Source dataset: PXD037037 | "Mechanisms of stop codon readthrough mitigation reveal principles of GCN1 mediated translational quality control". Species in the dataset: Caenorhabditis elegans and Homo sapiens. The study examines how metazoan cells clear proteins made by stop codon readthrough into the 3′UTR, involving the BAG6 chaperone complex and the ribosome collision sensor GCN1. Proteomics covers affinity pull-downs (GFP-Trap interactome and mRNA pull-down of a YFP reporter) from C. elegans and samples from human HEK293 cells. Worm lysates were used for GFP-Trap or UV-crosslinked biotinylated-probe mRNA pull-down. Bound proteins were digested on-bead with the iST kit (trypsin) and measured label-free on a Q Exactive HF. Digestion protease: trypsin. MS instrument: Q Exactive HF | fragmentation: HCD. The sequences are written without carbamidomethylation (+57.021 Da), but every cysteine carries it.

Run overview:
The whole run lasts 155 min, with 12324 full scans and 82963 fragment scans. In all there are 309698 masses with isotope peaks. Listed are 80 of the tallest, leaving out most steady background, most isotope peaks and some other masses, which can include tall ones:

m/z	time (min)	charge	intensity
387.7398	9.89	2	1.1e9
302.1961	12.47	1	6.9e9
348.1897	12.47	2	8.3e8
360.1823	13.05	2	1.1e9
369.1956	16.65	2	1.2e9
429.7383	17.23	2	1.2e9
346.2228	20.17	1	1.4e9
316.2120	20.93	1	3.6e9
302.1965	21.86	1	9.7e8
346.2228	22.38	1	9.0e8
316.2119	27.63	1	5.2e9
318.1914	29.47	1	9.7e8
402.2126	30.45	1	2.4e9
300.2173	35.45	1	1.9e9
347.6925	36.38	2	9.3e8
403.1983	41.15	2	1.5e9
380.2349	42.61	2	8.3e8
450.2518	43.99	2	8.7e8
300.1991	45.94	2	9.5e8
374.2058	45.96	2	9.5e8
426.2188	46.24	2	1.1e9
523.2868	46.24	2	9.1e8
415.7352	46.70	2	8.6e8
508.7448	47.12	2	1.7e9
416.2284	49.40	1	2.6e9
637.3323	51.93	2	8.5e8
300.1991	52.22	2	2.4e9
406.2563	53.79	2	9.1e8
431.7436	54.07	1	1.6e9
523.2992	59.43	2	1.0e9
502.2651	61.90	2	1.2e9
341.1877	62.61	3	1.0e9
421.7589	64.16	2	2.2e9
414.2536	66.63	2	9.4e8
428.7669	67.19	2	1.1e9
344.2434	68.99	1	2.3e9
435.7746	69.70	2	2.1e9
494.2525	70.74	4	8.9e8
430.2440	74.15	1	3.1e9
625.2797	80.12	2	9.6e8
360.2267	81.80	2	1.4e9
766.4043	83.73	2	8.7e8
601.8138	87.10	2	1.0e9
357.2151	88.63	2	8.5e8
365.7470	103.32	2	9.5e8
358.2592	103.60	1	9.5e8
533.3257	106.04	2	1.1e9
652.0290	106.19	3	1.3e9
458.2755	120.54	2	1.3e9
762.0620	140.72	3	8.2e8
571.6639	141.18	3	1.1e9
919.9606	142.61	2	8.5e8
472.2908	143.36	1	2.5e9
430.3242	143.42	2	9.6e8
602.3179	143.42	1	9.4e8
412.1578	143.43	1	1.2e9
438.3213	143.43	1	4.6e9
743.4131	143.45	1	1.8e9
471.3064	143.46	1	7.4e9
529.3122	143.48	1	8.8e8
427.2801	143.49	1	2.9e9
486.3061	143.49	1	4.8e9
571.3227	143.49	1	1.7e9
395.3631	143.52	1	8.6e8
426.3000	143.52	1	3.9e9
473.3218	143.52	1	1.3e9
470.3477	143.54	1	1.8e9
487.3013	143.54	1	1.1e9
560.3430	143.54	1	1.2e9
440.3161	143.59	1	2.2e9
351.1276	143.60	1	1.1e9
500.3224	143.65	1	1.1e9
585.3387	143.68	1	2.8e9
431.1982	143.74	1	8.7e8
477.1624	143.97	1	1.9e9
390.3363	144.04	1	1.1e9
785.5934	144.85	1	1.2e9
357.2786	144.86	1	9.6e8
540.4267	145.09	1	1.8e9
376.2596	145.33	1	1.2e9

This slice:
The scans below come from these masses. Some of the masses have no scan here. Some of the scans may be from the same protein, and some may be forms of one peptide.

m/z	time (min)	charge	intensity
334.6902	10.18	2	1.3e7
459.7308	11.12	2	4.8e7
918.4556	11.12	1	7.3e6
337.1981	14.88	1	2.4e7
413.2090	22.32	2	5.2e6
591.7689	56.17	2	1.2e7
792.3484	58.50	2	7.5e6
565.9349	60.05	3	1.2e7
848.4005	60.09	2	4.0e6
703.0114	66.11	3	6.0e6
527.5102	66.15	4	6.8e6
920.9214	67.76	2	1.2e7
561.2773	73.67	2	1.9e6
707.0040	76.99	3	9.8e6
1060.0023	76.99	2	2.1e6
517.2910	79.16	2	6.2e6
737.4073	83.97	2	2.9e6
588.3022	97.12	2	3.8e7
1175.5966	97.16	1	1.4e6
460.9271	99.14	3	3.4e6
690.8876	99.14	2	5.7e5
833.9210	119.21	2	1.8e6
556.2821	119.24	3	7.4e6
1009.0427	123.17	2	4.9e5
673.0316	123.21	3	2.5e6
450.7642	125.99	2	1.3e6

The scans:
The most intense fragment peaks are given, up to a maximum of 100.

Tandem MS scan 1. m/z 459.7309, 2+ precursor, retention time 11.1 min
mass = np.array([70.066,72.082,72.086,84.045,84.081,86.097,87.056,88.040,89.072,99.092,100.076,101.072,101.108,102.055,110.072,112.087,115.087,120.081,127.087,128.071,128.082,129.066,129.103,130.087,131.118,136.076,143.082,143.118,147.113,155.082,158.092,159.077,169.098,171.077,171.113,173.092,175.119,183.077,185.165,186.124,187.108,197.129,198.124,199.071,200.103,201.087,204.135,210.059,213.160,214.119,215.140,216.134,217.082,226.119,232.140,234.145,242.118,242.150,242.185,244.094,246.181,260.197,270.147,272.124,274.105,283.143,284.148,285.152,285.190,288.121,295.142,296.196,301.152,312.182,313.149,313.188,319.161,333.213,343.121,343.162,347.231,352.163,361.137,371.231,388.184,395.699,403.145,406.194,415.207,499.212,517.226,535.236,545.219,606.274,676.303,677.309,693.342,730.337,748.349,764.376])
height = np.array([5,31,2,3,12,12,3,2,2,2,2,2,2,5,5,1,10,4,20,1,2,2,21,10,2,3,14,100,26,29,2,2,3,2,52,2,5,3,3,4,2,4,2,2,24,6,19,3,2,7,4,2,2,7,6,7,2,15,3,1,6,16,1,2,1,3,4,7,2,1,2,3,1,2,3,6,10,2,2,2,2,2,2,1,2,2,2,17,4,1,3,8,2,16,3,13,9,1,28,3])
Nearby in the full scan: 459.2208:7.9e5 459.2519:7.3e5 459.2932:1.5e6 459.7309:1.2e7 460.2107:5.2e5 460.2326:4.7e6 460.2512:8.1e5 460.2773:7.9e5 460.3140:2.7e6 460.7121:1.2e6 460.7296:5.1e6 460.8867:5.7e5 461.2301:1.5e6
Assignment: AVAAAESDGK (almost certain, 99%)
From: Calcium-transporting ATPase (mca-3, Q95XP6)
Ions assigned: 143.12 -> a2 | 171.11 -> b2 | 72.08 -> immonium V | 748.35 -> y8 | 147.11 -> y1 | 129.10 -> y1-H2O | 204.14 -> y2 | 406.19 -> y4 | 606.27 -> y6 | 242.15 -> b3 | 143.08 -> internal-AA | 677.31 -> y7 | 84.08 -> immonium K-NH3 | 115.09 -> internal-AA-CO | 130.09 -> y1-NH3 | 319.16 -> y3 | 535.24 -> y5 | 214.12 -> internal-AAA | 201.09 -> internal-AE | 313.19 -> b4 | 102.06 -> immonium E | 186.12 -> y2-H2O | 415.21 -> y9-H2O^2 | 183.08 -> internal-AE-H2O | 84.05 -> immonium E-H2O | 517.23 -> y5-H2O | 343.16 -> internal-AAAE | 187.11 -> y2-NH3 | 217.08 -> internal-ES | 388.18 -> y4-H2O | 285.19 -> a4 | 88.04 -> immonium D | 403.15 -> internal-AESD | 173.09 -> internal-AE-CO | 101.11 -> immonium K | 199.07 -> internal-ES-H2O | 272.12 -> internal-AAE | 730.34 -> y8-H2O | 301.15 -> y3-H2O | 288.12 -> internal-AES

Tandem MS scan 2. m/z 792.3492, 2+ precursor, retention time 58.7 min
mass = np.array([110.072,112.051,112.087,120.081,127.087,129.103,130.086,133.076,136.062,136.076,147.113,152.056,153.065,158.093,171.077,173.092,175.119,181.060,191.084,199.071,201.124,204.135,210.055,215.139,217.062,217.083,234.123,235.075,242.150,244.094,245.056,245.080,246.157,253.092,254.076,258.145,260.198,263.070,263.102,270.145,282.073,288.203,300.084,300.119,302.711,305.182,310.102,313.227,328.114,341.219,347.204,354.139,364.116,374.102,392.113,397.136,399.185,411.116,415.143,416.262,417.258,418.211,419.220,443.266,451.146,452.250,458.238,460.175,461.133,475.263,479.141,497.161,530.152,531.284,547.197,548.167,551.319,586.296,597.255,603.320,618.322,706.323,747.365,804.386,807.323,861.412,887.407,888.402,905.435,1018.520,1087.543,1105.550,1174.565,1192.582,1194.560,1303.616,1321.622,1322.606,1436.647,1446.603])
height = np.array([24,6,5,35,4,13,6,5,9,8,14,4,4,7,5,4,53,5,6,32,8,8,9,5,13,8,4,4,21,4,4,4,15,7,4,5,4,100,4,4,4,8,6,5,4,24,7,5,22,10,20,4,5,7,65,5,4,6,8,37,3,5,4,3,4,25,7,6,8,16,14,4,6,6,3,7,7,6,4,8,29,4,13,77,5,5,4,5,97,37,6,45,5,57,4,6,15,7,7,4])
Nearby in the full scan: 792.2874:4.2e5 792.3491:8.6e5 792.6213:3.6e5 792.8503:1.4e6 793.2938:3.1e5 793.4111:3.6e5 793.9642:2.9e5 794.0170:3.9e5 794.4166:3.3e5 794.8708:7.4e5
Assignment: M(ox)DESSLTGESDQIR (almost certain, 99%)
From: Calcium-transporting ATPase (mca-3, Q95XP6)
Ions assigned: 263.07 -> b2 | 905.44 -> y8 | 804.39 -> y7 | 392.11 -> b3 | 1192.58 -> y11 | 175.12 -> y1 | 1105.55 -> y10 | 416.26 -> y3 | 1018.52 -> y9 | 199.07 -> b2-CH4SO | 618.32 -> y5 | 328.11 -> b3-CH4SO | 242.15 -> internal-QI | 1321.62 -> y12 | 479.14 -> b4 | 747.37 -> y6 | 288.20 -> y2 | 415.14 -> b4-CH4SO | 217.08 -> internal-ES | 201.12 -> internal-SL | 461.13 -> b4-H2O | 158.09 -> y1-NH3 | 374.10 -> b3-H2O | 1436.65 -> y13 | 548.17 -> b5-H2O | 1087.54 -> y10-H2O | 531.28 -> y4 | 1303.62 -> y12-H2O | 1174.57 -> y11-H2O | 364.12 -> a3 | 888.40 -> y8-NH3 | 215.14 -> internal-LT | 112.09 -> immonium R-NH3 | 451.15 -> a4 | 235.08 -> a2 | 244.09 -> internal-DQ

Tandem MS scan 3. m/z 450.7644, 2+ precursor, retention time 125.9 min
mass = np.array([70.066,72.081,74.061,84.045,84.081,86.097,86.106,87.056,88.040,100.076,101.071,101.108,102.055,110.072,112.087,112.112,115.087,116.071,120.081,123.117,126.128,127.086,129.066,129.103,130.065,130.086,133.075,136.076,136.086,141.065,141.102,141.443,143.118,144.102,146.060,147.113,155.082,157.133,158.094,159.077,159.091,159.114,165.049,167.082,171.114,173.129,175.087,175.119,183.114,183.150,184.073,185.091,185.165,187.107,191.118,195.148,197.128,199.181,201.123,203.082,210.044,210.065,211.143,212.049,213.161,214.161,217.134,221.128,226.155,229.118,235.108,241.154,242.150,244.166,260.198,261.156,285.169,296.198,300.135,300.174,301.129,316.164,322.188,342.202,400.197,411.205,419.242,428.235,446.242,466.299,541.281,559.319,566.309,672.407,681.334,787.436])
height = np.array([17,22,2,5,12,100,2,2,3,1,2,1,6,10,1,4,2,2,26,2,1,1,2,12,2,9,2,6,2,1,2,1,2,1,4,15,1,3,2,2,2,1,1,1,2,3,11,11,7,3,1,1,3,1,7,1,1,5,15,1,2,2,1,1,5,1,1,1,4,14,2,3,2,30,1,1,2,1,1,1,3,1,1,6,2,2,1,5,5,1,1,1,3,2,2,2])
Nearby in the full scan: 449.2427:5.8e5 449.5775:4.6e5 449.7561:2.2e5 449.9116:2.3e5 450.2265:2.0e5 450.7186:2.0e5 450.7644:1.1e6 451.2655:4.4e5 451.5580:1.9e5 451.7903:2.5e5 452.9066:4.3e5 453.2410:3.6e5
Assignment: LDLIW(ox)PK (highly likely, 90%)
From: Calcium-transporting ATPase (mca-3, Q95XP6)
Ions assigned: 86.10 -> immonium L/I | 244.17 -> y2 | 70.07 -> immonium P | 147.11 -> y1 | 201.12 -> a2 | 229.12 -> b2 | 129.10 -> y1-H2O | 84.08 -> immonium K-NH3 | 130.09 -> y1-NH3 | 342.20 -> b3 | 446.24 -> y3 | 226.16 -> y2-H2O | 88.04 -> immonium D | 672.41 -> y5 | 787.44 -> y6 | 159.09 -> immonium W | 559.32 -> y4 | 316.16 -> internal-IW(ox) | 101.11 -> immonium K | 300.14 -> internal-W(ox)P

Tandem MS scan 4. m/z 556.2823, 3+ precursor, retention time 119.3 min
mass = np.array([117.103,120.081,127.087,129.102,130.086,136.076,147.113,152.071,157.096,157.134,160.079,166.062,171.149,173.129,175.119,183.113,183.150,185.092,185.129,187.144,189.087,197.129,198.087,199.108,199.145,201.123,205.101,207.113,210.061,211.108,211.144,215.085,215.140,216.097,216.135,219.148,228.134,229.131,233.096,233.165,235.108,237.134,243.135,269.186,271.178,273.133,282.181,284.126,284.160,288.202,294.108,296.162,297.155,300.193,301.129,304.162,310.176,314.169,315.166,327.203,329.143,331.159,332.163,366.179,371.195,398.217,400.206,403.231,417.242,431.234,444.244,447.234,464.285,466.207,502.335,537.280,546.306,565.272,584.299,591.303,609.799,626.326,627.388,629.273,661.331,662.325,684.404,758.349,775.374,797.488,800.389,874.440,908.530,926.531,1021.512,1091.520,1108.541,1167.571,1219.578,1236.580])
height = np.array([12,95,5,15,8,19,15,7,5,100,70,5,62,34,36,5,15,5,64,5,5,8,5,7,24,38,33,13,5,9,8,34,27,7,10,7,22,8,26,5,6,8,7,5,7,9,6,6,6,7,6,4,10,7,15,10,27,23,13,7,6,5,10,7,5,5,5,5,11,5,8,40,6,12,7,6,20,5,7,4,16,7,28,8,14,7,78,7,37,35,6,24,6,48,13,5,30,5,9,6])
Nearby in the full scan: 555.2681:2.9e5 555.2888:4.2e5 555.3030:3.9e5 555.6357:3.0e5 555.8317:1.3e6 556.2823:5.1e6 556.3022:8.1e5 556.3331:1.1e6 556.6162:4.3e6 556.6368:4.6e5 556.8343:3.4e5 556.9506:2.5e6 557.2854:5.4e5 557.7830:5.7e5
Assignment: MTVVQSFVNDVHYK (almost certain, 99%)
From: Calcium-transporting ATPase (mca-3, Q95XP6)
Ions assigned: 120.08 -> immonium F | 447.23 -> y3 | 775.37 -> y6 | 215.09 -> b2-H2O | 205.10 -> a2 | 1108.54 -> y9 | 310.18 -> y2 | 233.10 -> b2 | 874.44 -> y7 | 546.31 -> y4 | 136.08 -> immonium Y | 609.80 -> y10-H2O^2 | 129.10 -> y1-H2O | 147.11 -> y1 | 661.33 -> y5 | 1021.51 -> y8 | 315.17 -> internal-VQS | 466.21 -> internal-NDVH | 332.16 -> b3 | 297.16 -> internal-VQS-H2O | 1219.58 -> y10-NH3 | 130.09 -> y1-NH3 | 300.19 -> internal-TVV | 758.35 -> y6-NH3 | 327.20 -> internal-VVQ | 282.18 -> internal-TVV-H2O | 329.14 -> internal-VND | 1091.52 -> y9-NH3 | 431.23 -> b4

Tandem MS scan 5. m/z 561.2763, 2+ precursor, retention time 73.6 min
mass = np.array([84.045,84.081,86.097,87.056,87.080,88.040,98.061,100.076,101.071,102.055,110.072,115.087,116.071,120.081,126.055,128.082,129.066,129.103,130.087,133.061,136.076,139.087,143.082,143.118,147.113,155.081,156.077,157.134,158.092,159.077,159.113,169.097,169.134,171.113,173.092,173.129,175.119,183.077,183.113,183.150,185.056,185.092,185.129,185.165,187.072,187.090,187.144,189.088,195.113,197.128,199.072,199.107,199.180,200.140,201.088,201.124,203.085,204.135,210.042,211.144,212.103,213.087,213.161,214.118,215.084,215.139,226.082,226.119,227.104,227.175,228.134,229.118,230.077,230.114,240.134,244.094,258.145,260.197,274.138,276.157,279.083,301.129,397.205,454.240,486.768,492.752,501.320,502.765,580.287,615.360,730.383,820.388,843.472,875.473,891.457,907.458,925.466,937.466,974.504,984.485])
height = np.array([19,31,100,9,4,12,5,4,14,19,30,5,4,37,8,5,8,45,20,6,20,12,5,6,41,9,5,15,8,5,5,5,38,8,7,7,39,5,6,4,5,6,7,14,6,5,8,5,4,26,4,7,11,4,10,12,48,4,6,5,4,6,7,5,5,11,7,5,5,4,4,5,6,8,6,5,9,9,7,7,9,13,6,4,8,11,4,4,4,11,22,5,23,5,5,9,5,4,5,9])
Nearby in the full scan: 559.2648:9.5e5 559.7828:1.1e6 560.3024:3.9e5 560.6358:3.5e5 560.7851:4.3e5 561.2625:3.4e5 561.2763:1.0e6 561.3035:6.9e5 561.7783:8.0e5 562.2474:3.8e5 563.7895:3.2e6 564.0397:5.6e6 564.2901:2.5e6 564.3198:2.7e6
Assignment: M(ox)MLDNNLVR (highly likely, 85%); else MM(ox)LDNNLVR (less likely, 15%)
From: Calcium-transporting ATPase (mca-3, Q95XP6)
Ions assigned (top candidate): 86.10 -> immonium L/I | 175.12 -> y1 | 843.47 -> y7 | 730.38 -> y6 | 88.04 -> immonium D | 615.36 -> y5 | 87.06 -> immonium N | 279.08 -> b2 | 158.09 -> y1-NH3 | 215.08 -> b2-CH4SO | 974.50 -> y8 | 501.32 -> y4

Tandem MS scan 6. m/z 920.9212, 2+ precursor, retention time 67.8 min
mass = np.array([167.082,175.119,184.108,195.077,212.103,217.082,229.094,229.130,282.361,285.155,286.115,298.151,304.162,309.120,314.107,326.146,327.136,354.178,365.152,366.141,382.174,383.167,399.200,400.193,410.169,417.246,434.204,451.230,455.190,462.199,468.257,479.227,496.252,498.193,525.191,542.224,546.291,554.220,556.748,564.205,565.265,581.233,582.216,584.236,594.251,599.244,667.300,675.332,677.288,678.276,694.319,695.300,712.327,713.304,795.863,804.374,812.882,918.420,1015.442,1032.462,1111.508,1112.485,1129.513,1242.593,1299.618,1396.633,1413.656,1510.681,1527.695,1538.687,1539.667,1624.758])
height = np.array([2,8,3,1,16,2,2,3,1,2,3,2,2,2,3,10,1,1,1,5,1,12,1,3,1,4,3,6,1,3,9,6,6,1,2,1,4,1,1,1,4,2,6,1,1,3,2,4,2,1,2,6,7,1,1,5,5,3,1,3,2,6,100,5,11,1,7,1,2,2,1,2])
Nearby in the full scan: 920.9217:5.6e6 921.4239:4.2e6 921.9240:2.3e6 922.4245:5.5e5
Assignment: TDPNNGLPNNEEELER (almost certain, 99%)
From: Calcium-transporting ATPase (mca-3, Q95XP6)
Ions assigned: 1129.51 -> y9 | 212.10 -> internal-PN | 383.17 -> internal-PNNG | 1299.62 -> y11 | 326.15 -> internal-PNN | 175.12 -> y1 | 712.33 -> b7 | 1413.66 -> y12 | 1112.49 -> y9-NH3 | 695.30 -> b7-NH3 | 582.22 -> b6-NH3 | 496.25 -> internal-PNNGL | 804.37 -> y6 | 1242.59 -> y10 | 812.88 -> y14^2 | 565.27 -> y9^2 | 417.25 -> y3 | 675.33 -> y5 | 546.29 -> y4 | 1032.46 -> y8 | 184.11 -> internal-PN-CO | 918.42 -> y7 | 599.24 -> b6 | 286.12 -> internal-NNG | 1527.70 -> y13 | 304.16 -> y2 | 285.16 -> internal-NGL | 229.09 -> internal-NN | 525.19 -> b5-NH3 | 581.23 -> b6-H2O | 217.08 -> b2 | 1111.51 -> y9-H2O | 1624.76 -> y14 | 694.32 -> b7-H2O | 455.19 -> internal-PNNE | 399.20 -> internal-NNGL | 1396.63 -> y12-NH3 | 542.22 -> b5 | 410.17 -> b4-H2O | 1510.68 -> y13-NH3 | 1015.44 -> y8-NH3 | 556.75 -> y9-NH3^2

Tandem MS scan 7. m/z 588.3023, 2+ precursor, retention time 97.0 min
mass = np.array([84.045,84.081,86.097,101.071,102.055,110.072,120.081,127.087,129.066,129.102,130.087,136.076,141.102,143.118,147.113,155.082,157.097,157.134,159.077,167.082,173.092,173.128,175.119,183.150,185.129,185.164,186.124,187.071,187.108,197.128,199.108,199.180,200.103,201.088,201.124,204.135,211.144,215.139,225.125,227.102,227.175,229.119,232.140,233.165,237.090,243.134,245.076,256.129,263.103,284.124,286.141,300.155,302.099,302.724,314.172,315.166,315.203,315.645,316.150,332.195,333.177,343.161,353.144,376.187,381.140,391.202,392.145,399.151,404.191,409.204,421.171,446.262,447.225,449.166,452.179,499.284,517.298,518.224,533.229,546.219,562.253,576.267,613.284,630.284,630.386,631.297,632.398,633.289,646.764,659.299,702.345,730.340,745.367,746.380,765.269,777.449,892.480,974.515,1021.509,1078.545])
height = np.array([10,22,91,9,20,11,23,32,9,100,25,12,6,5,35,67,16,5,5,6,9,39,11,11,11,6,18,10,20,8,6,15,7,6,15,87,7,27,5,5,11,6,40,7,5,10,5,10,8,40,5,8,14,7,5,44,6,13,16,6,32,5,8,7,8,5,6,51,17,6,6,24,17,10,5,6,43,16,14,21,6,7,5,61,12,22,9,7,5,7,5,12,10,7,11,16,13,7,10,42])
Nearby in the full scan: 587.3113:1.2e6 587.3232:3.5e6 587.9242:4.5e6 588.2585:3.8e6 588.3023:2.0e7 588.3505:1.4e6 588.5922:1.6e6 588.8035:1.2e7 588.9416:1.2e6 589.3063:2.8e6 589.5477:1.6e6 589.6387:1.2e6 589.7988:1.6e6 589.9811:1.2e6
Assignment: PGEDFIALEGK (highly likely, 85%); else PGEDFLALEGK (less likely, 15%)
From: Calcium-transporting ATPase (mca-3, Q95XP6)
Ions assigned (top candidate): 129.10 -> y1-H2O | 86.10 -> immonium L/I | 204.14 -> y2 | 155.08 -> b2 | 399.15 -> b4 | 315.17 -> y3-H2O | 517.30 -> y5 | 1078.55 -> y10 | 284.12 -> b3 | 147.11 -> y1 | 127.09 -> a2 | 333.18 -> y3 | 215.14 -> internal-LE-CO | 130.09 -> y1-NH3 | 446.26 -> y4 | 120.08 -> immonium F | 84.08 -> immonium K-NH3 | 546.22 -> b5 | 187.11 -> y2-NH3 | 102.06 -> immonium E | 186.12 -> y2-H2O | 447.23 -> internal-DFIA | 777.45 -> y7 | 316.15 -> y3-NH3 | 518.22 -> a5 | 302.10 -> internal-GED | 892.48 -> y8 | 730.34 -> b7 | 630.39 -> y6 | 185.13 -> internal-IA | 84.05 -> immonium E-H2O | 256.13 -> a3 | 187.07 -> internal-GE | 243.13 -> internal-LE | 1021.51 -> y9 | 449.17 -> internal-GEDF | 263.10 -> internal-DF | 381.14 -> b4-H2O | 300.16 -> internal-LEG | 659.30 -> b6 | 376.19 -> internal-DFI | 392.15 -> internal-EDF | 499.28 -> y5-H2O | 332.20 -> internal-FIA | 159.08 -> internal-GE-CO | 157.13 -> internal-IA-CO | 245.08 -> internal-ED | 702.35 -> a7 | 314.17 -> internal-ALE | 225.13 -> internal-LE-H2O

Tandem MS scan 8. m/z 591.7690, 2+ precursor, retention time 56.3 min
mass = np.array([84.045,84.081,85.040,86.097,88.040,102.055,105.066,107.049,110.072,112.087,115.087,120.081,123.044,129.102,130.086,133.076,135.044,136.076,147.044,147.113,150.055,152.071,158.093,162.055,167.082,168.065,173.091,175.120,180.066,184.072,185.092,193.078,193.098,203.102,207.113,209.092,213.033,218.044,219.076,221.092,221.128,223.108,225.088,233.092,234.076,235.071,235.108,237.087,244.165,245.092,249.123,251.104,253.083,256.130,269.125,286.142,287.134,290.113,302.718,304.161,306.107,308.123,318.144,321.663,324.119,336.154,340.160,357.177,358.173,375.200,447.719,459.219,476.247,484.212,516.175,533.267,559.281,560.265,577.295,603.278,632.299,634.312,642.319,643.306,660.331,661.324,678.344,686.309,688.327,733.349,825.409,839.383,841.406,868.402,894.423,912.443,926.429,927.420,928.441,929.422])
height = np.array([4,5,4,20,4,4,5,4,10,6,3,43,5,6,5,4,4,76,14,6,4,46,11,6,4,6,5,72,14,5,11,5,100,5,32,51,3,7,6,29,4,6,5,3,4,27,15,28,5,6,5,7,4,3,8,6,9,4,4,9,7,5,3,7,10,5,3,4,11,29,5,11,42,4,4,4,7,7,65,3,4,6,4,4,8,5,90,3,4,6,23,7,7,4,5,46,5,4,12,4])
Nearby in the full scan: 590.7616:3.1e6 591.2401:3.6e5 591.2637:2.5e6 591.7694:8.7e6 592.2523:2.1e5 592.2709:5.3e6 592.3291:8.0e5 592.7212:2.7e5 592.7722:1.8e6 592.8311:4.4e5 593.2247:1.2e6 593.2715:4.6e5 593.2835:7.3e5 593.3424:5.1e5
Assignment: no confident match

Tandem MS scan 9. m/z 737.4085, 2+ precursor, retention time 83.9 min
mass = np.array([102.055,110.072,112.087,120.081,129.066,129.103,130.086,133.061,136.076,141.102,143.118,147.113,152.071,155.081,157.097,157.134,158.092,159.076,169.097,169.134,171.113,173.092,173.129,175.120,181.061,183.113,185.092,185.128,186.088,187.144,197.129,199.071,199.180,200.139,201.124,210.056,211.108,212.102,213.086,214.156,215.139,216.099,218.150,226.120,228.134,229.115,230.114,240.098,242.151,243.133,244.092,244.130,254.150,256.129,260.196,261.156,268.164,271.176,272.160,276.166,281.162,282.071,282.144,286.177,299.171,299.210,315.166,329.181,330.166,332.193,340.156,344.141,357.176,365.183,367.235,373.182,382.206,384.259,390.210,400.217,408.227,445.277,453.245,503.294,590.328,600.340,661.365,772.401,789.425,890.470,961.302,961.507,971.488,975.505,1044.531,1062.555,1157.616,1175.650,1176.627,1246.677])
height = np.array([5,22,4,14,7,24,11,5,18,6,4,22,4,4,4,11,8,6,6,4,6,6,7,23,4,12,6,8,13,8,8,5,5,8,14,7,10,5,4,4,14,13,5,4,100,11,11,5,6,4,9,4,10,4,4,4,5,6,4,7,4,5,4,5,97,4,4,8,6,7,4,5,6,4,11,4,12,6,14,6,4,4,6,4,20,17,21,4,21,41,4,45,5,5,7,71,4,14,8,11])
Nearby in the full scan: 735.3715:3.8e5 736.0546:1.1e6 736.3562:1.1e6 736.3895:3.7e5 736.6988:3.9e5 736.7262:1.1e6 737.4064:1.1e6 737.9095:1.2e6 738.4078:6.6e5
Assignment: LNALTATQASINTR (almost certain, 99%)
From: EGF-like domain-containing protein (kola-3, H2KYC9)
Ions assigned: 228.13 -> b2 | 299.17 -> b3 | 1062.56 -> y10 | 961.51 -> y9 | 890.47 -> y8 | 175.12 -> y1 | 661.37 -> y6 | 789.43 -> y7 | 590.33 -> y5 | 201.12 -> internal-SI | 1175.65 -> y11 | 215.14 -> internal-LT | 390.21 -> y3 | 216.10 -> internal-NT | 186.09 -> internal-NA | 183.11 -> internal-SI-H2O | 1246.68 -> y12 | 230.11 -> internal-TQ | 157.13 -> internal-AL-CO | 254.15 -> internal-ASI-H2O | 211.11 -> b2-NH3 | 197.13 -> internal-LT-H2O | 329.18 -> internal-INT | 185.13 -> internal-AL | 187.14 -> internal-LT-CO | 200.14 -> a2 | 158.09 -> y1-NH3 | 276.17 -> y2 | 173.13 -> internal-SI-CO | 159.08 -> internal-AS | 400.22 -> internal-NALT | 173.09 -> internal-TA | 271.18 -> a3 | 286.18 -> internal-ALT | 268.16 -> internal-ALT-H2O | 212.10 -> internal-TQ-H2O | 282.14 -> b3-NH3 | 281.16 -> b3-H2O | 315.17 -> internal-SIN | 272.16 -> internal-ASI | 772.40 -> y7-NH3 | 112.09 -> immonium R-NH3 | 155.08 -> internal-TA-H2O | 373.18 -> y3-NH3 | 503.29 -> y4

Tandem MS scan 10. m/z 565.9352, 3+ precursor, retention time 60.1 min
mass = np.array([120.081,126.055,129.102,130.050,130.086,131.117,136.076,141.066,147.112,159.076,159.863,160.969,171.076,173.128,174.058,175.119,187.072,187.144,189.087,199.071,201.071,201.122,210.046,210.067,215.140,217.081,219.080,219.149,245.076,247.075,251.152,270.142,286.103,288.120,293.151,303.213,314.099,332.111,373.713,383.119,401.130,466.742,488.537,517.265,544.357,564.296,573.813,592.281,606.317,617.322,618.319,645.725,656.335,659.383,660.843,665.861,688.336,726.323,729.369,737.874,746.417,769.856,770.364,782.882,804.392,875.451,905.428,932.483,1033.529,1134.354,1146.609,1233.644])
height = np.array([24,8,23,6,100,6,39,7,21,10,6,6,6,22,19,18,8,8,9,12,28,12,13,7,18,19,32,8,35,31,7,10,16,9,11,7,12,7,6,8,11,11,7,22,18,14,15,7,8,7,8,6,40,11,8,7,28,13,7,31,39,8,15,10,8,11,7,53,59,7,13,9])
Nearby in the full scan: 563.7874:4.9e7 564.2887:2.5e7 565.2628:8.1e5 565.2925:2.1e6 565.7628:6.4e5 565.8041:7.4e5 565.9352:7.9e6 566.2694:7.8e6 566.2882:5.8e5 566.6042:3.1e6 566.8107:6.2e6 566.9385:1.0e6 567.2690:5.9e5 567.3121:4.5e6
Assignment: MDESSLTGESDQIRK (almost certain, 99%)
From: Calcium-transporting ATPase (mca-3, Q95XP6)
Ions assigned: 130.09 -> y1-NH3 | 1033.53 -> y9 | 932.48 -> y8 | 746.42 -> y6 | 245.08 -> internal-DE | 219.08 -> a2 | 247.08 -> b2 | 129.10 -> y1-H2O | 517.27 -> y9^2 | 173.13 -> internal-SL-CO | 147.11 -> y1 | 217.08 -> internal-ES | 544.36 -> y4 | 215.14 -> internal-LT | 573.81 -> y10^2 | 1146.61 -> y10 | 314.10 -> internal-DES-H2O | 201.12 -> internal-SL | 199.07 -> internal-ES-H2O | 659.38 -> y5 | 875.45 -> y7 | 466.74 -> y8^2 | 782.88 -> y14^2 | 159.08 -> internal-TG | 1233.64 -> y11 | 288.12 -> internal-TGE | 189.09 -> internal-ES-CO | 187.14 -> internal-LT-CO | 187.07 -> internal-GE | 660.84 -> y12^2 | 332.11 -> internal-DES | 141.07 -> internal-TG-H2O | 617.32 -> y11^2 | 303.21 -> y2 | 373.71 -> y6^2

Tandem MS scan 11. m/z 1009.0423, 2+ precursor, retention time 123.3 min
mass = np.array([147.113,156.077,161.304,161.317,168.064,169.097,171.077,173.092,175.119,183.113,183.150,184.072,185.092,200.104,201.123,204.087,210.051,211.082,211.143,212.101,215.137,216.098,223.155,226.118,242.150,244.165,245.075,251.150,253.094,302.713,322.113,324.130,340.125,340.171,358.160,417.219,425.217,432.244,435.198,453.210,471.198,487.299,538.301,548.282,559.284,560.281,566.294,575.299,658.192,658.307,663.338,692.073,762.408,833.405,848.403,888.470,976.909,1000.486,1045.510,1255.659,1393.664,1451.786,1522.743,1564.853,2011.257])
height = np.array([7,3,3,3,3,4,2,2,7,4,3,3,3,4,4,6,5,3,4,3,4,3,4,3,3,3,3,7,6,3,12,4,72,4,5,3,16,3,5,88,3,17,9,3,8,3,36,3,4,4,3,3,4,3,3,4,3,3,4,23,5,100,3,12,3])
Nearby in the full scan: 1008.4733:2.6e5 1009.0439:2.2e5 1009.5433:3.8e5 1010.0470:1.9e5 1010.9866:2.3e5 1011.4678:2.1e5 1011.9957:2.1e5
Assignment: SDHLIPVPLSSAPTDQAIR (highly likely, 90%)
From: Calcium-transporting ATPase (mca-3, Q95XP6)
Ions assigned: 1451.79 -> y14 | 453.21 -> b4 | 340.13 -> b3 | 566.29 -> b5 | 1255.66 -> y12 | 487.30 -> y4 | 425.22 -> a4 | 1564.85 -> y15 | 322.11 -> b3-H2O | 538.30 -> a5 | 251.15 -> internal-HL | 175.12 -> y1 | 253.09 -> internal-DH | 435.20 -> b4-H2O | 1045.51 -> y10 | 762.41 -> b7 | 211.14 -> internal-IP | 169.10 -> internal-AP | 200.10 -> internal-QA | 223.16 -> internal-HL-CO | 183.11 -> internal-LS-H2O | 201.12 -> internal-LS | 663.34 -> b6 | 548.28 -> b5-H2O | 183.15 -> internal-IP-CO

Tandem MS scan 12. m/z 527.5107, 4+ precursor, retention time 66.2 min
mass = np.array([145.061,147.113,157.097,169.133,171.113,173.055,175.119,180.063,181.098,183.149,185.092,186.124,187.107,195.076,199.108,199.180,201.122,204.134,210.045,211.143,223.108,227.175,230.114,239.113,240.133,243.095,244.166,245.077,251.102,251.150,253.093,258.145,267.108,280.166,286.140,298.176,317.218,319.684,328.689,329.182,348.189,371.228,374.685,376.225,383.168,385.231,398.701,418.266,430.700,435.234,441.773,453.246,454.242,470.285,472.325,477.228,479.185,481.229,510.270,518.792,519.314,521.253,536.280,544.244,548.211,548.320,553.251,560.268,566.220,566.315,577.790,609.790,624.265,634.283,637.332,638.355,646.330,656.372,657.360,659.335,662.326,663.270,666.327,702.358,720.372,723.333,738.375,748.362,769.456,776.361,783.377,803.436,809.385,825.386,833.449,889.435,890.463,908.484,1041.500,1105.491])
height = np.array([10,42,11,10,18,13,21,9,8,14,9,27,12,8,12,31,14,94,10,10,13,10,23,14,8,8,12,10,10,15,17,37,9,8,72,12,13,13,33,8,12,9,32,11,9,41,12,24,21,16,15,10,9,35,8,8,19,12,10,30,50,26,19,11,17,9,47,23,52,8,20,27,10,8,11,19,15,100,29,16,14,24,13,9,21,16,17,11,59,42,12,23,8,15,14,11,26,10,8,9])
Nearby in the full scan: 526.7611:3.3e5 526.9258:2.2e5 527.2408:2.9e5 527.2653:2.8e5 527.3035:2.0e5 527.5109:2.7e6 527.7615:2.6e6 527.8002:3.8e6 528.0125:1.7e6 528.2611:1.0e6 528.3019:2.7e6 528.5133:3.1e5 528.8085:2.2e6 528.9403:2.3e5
Assignment: SPEHDPIILSGTHVM(ox)EGSGK (almost certain, 99%)
From: Calcium-transporting ATPase (mca-3, Q95XP6)
Ions assigned: 204.13 -> y2 | 286.14 -> a3 | 566.22 -> b5 | 553.25 -> y11^2 | 147.11 -> y1 | 776.36 -> b7 | 258.15 -> internal-LSG | 609.79 -> y12^2 | 186.12 -> y2-H2O | 521.25 -> y11-CH4SO^2 | 663.27 -> b6 | 560.27 -> y6-CH4SO | 230.11 -> y5-H2O^2 | 430.70 -> y8^2 | 577.79 -> y12-CH4SO^2 | 479.19 -> internal-PEHD | 536.28 -> b10-H2O^2 | 548.21 -> b5-H2O | 723.33 -> y7 | 659.34 -> y7-CH4SO | 666.33 -> y13^2 | 481.23 -> y9^2 | 398.70 -> y8-CH4SO^2 | 187.11 -> y2-NH3 | 348.19 -> y4 | 544.24 -> y11-H2O^2 | 889.44 -> b8 | 748.36 -> a7 | 157.10 -> a2 | 624.27 -> y6 | 185.09 -> b2 | 383.17 -> internal-SGTH | 1105.49 -> y11 | 371.23 -> internal-ILSG | 477.23 -> y5 | 240.13 -> internal-LSG-H2O | 1041.50 -> y11-CH4SO

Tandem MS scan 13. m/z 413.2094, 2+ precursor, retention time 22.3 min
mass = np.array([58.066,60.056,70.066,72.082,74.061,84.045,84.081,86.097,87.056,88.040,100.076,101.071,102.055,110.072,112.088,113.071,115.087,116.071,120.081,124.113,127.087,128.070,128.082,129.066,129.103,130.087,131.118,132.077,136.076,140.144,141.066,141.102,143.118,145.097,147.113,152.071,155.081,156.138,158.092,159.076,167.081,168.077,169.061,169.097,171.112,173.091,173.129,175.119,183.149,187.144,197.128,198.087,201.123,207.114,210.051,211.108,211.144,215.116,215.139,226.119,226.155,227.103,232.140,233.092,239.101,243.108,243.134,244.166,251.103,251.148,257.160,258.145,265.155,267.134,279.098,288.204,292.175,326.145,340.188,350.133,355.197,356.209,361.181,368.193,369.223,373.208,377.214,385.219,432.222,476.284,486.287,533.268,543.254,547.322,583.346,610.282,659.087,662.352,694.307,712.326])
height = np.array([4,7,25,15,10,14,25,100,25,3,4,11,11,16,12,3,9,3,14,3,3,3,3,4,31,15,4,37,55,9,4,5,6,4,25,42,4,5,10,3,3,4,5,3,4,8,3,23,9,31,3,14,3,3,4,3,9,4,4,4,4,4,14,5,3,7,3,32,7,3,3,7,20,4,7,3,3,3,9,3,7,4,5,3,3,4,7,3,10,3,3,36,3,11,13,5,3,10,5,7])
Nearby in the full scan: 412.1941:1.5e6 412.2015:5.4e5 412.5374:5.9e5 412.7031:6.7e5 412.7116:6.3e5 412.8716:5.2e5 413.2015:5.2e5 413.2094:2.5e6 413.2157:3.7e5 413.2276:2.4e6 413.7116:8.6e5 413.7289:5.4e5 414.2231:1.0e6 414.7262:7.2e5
Assignment: YDAVTTR (highly likely, 95%)
From: tRNA (guanine(26)-N(2))-dimethyltransferase (trm-1, Q23270)
Ions assigned: 136.08 -> immonium Y | 175.12 -> y1 | 265.16 -> y5-H2O^2 | 72.08 -> immonium V | 112.09 -> immonium R-NH3 | 547.32 -> y5 | 158.09 -> y1-NH3 | 74.06 -> immonium T | 662.35 -> y6 | 279.10 -> b2 | 377.21 -> y3 | 251.10 -> a2 | 88.04 -> immonium D | 476.28 -> y4 | 350.13 -> b3

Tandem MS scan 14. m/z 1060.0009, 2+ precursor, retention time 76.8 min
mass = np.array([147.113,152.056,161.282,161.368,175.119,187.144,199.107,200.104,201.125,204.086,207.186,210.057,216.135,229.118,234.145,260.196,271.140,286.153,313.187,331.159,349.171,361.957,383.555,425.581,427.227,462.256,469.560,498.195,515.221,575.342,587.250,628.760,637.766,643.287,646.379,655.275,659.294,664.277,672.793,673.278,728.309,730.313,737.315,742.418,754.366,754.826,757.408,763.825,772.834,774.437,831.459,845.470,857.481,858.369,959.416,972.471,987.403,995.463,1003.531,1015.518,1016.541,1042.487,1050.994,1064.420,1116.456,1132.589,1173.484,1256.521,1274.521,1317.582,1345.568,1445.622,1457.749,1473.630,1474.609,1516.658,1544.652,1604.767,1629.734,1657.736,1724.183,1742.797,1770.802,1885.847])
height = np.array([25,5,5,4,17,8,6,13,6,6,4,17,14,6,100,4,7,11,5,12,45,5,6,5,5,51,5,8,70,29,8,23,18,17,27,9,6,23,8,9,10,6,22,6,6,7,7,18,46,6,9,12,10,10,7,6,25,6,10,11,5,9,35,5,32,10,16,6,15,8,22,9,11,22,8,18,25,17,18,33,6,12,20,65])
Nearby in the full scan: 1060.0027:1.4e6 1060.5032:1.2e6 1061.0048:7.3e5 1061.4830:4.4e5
Assignment: REGGDGASGAEEGTAQALLDSK (almost certain, 99%)
From: Calcium-transporting ATPase (mca-3, Q95XP6)
Ions assigned: 234.15 -> y2 | 515.22 -> b5 | 1885.85 -> b20 | 462.26 -> y4 | 772.83 -> b17^2 | 349.17 -> y3 | 1050.99 -> precursor-H2O^2 | 1657.74 -> b18 | 1116.46 -> b12 | 575.34 -> y5 | 646.38 -> y6 | 147.11 -> y1 | 1544.65 -> b17 | 987.40 -> b11 | 628.76 -> b14-H2O^2 | 664.28 -> b15-H2O^2 | 737.32 -> b16^2 | 1473.63 -> b16 | 1345.57 -> b15 | 1770.80 -> b19 | 1516.66 -> a17 | 763.83 -> b17-H2O^2 | 637.77 -> b14^2 | 1604.77 -> y17 | 643.29 -> b7 | 1173.48 -> b13 | 1274.52 -> b14 | 216.14 -> y2-H2O | 200.10 -> internal-AQ | 331.16 -> y3-H2O | 845.47 -> y8 | 286.15 -> b2 | 858.37 -> b10 | 1003.53 -> y10 | 1132.59 -> y11 | 728.31 -> b16-H2O^2 | 1445.62 -> a16 | 673.28 -> b15^2 | 498.20 -> b5-NH3 | 587.25 -> b13^2 | 271.14 -> internal-AQA | 959.42 -> a11 | 757.41 -> y7-NH3 | 774.44 -> y7 | 1256.52 -> b14-H2O | 229.12 -> internal-LD | 730.31 -> b8 | 201.13 -> internal-LD-CO | 313.19 -> internal-QAL

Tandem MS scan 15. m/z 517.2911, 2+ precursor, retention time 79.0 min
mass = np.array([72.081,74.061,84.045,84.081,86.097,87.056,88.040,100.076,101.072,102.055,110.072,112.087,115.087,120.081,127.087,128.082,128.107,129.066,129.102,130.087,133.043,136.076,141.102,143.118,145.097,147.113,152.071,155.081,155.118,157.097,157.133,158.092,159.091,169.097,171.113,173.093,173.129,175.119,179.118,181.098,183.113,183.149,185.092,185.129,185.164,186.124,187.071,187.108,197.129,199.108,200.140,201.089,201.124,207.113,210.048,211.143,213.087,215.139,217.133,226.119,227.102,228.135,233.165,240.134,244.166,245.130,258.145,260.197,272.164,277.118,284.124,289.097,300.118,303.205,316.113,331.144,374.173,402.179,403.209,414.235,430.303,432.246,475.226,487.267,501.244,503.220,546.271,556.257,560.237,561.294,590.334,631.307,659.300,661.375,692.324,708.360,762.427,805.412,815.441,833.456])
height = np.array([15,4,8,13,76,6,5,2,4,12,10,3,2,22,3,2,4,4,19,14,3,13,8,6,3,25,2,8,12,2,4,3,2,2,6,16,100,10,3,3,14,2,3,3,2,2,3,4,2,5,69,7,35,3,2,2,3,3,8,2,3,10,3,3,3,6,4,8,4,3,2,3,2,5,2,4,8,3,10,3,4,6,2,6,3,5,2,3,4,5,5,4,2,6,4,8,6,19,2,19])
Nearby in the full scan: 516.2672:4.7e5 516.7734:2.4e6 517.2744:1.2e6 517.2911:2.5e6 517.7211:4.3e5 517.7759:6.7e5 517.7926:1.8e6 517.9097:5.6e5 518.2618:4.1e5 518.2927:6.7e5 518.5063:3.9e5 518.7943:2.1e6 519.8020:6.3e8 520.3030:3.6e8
Assignment: SIATACGILK (almost certain, 99%)
From: Calcium-transporting ATPase (mca-3, Q95XP6)
Ions assigned: 173.13 -> a2 | 86.10 -> immonium L/I | 201.12 -> b2 | 147.11 -> y1 | 129.10 -> y1-H2O | 833.46 -> y8 | 183.11 -> b2-H2O | 130.09 -> y1-NH3 | 84.08 -> immonium K-NH3 | 260.20 -> y2 | 762.43 -> y7 | 661.38 -> y6 | 590.33 -> y5 | 74.06 -> immonium T | 331.14 -> internal-CGI | 430.30 -> y4 | 272.16 -> b3 | 402.18 -> internal-ACGI | 133.04 -> immonium C(cam) | 289.10 -> internal-ACG | 244.17 -> a3 | 815.44 -> y8-H2O

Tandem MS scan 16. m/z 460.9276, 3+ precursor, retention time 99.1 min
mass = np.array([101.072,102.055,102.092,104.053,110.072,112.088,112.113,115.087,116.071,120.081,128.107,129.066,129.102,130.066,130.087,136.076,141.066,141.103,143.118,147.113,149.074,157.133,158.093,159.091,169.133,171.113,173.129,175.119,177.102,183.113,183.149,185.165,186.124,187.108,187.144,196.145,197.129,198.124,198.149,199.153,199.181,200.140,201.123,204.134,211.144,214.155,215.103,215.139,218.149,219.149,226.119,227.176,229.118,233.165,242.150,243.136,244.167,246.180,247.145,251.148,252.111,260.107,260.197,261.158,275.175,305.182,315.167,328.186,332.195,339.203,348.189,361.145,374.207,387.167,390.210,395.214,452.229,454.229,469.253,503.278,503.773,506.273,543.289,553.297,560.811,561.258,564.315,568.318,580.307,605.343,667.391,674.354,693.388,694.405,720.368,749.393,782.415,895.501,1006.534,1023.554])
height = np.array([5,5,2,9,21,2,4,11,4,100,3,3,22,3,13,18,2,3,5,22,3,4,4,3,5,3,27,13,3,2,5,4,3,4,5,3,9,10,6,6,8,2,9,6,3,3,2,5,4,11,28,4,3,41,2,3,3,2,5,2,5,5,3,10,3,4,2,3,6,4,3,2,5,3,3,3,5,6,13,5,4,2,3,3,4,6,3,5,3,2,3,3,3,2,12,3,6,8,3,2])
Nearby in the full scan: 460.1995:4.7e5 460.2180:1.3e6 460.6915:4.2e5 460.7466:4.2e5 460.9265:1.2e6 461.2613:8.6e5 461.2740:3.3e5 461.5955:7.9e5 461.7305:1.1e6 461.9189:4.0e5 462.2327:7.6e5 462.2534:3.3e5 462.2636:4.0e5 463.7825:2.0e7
Assignment: FLPQLDVVHNAK (almost certain, 99%)
From: WSN domain-containing protein (CELE_W03F11.4, O01777)
Ions assigned: 120.08 -> immonium F | 233.17 -> a2 | 226.12 -> internal-PQ | 147.11 -> y1 | 129.10 -> y1-H2O | 110.07 -> immonium H | 130.09 -> y1-NH3 | 469.25 -> y4 | 198.12 -> internal-PQ-CO | 261.16 -> b2 | 201.12 -> y2-NH3 | 895.50 -> y8 | 454.23 -> internal-PQLD | 782.42 -> y7 | 332.20 -> y3 | 503.28 -> y9-H2O^2 | 252.11 -> internal-HN | 452.23 -> y4-NH3 | 101.07 -> immonium Q | 568.32 -> y5 | 183.15 -> internal-LP-CO | 374.21 -> y10^3 | 187.11 -> internal-DV-CO | 218.15 -> y2 | 339.20 -> internal-LPQ | 503.77 -> y9-NH3^2 | 560.81 -> y10^2 | 214.16 -> internal-QL-CO | 211.14 -> internal-LP | 553.30 -> internal-PQLDV | 1006.53 -> y9-NH3 | 229.12 -> internal-LD | 667.39 -> y6 | 328.19 -> internal-LDV | 200.14 -> y2-H2O | 1023.55 -> y9 | 242.15 -> internal-QL | 315.17 -> y3-NH3 | 215.10 -> internal-DV

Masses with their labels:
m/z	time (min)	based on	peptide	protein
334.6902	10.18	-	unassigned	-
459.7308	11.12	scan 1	AVAAAESDGK	mca-3
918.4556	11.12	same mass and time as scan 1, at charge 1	AVAAAESDGK	mca-3
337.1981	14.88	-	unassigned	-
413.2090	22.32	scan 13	YDAVTTR	trm-1
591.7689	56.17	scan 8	unassigned	-
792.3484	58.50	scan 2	M(ox)DESSLTGESDQIR	mca-3
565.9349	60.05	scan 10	MDESSLTGESDQIRK	mca-3
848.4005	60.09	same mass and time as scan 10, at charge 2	MDESSLTGESDQIRK	mca-3
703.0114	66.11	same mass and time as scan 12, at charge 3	SPEHDPIILSGTHVM(ox)EGSGK	mca-3
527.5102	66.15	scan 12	SPEHDPIILSGTHVM(ox)EGSGK	mca-3
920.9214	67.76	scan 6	TDPNNGLPNNEEELER	mca-3
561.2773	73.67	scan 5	M(ox)MLDNNLVR (site uncertain)	mca-3
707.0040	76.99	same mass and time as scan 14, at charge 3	REGGDGASGAEEGTAQALLDSK	mca-3
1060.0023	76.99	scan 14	REGGDGASGAEEGTAQALLDSK	mca-3
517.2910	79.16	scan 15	SIATACGILK	mca-3
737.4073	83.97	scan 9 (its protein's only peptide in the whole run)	LNALTATQASINTR	kola-3 (rests on one peptide)
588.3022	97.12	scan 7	PGEDFIALEGK	mca-3
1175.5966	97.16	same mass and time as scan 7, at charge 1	PGEDFIALEGK	mca-3
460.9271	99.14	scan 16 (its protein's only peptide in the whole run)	FLPQLDVVHNAK	WSN domain-containing protein (O01777) (rests on one peptide)
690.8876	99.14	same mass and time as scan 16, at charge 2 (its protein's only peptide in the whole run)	FLPQLDVVHNAK	WSN domain-containing protein (O01777) (rests on one peptide)
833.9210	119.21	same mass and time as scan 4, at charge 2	MTVVQSFVNDVHYK	mca-3
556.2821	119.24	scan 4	MTVVQSFVNDVHYK	mca-3
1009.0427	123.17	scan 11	SDHLIPVPLSSAPTDQAIR	mca-3
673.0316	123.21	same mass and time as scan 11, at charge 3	SDHLIPVPLSSAPTDQAIR	mca-3
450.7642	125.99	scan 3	LDLIW(ox)PK	mca-3

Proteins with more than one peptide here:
- Scans 1, 2, 3, 4, 5, 6, 7, 10, 11, 12, 14 and 15: 12 peptides of Calcium-transporting ATPase (mca-3, Q95XP6). These scans cover residues 42-57, 208-242, 277-298, 308-317, 407-415, 442-455, 685-705, 723-729 and 1087-1105 of its 1160 residues.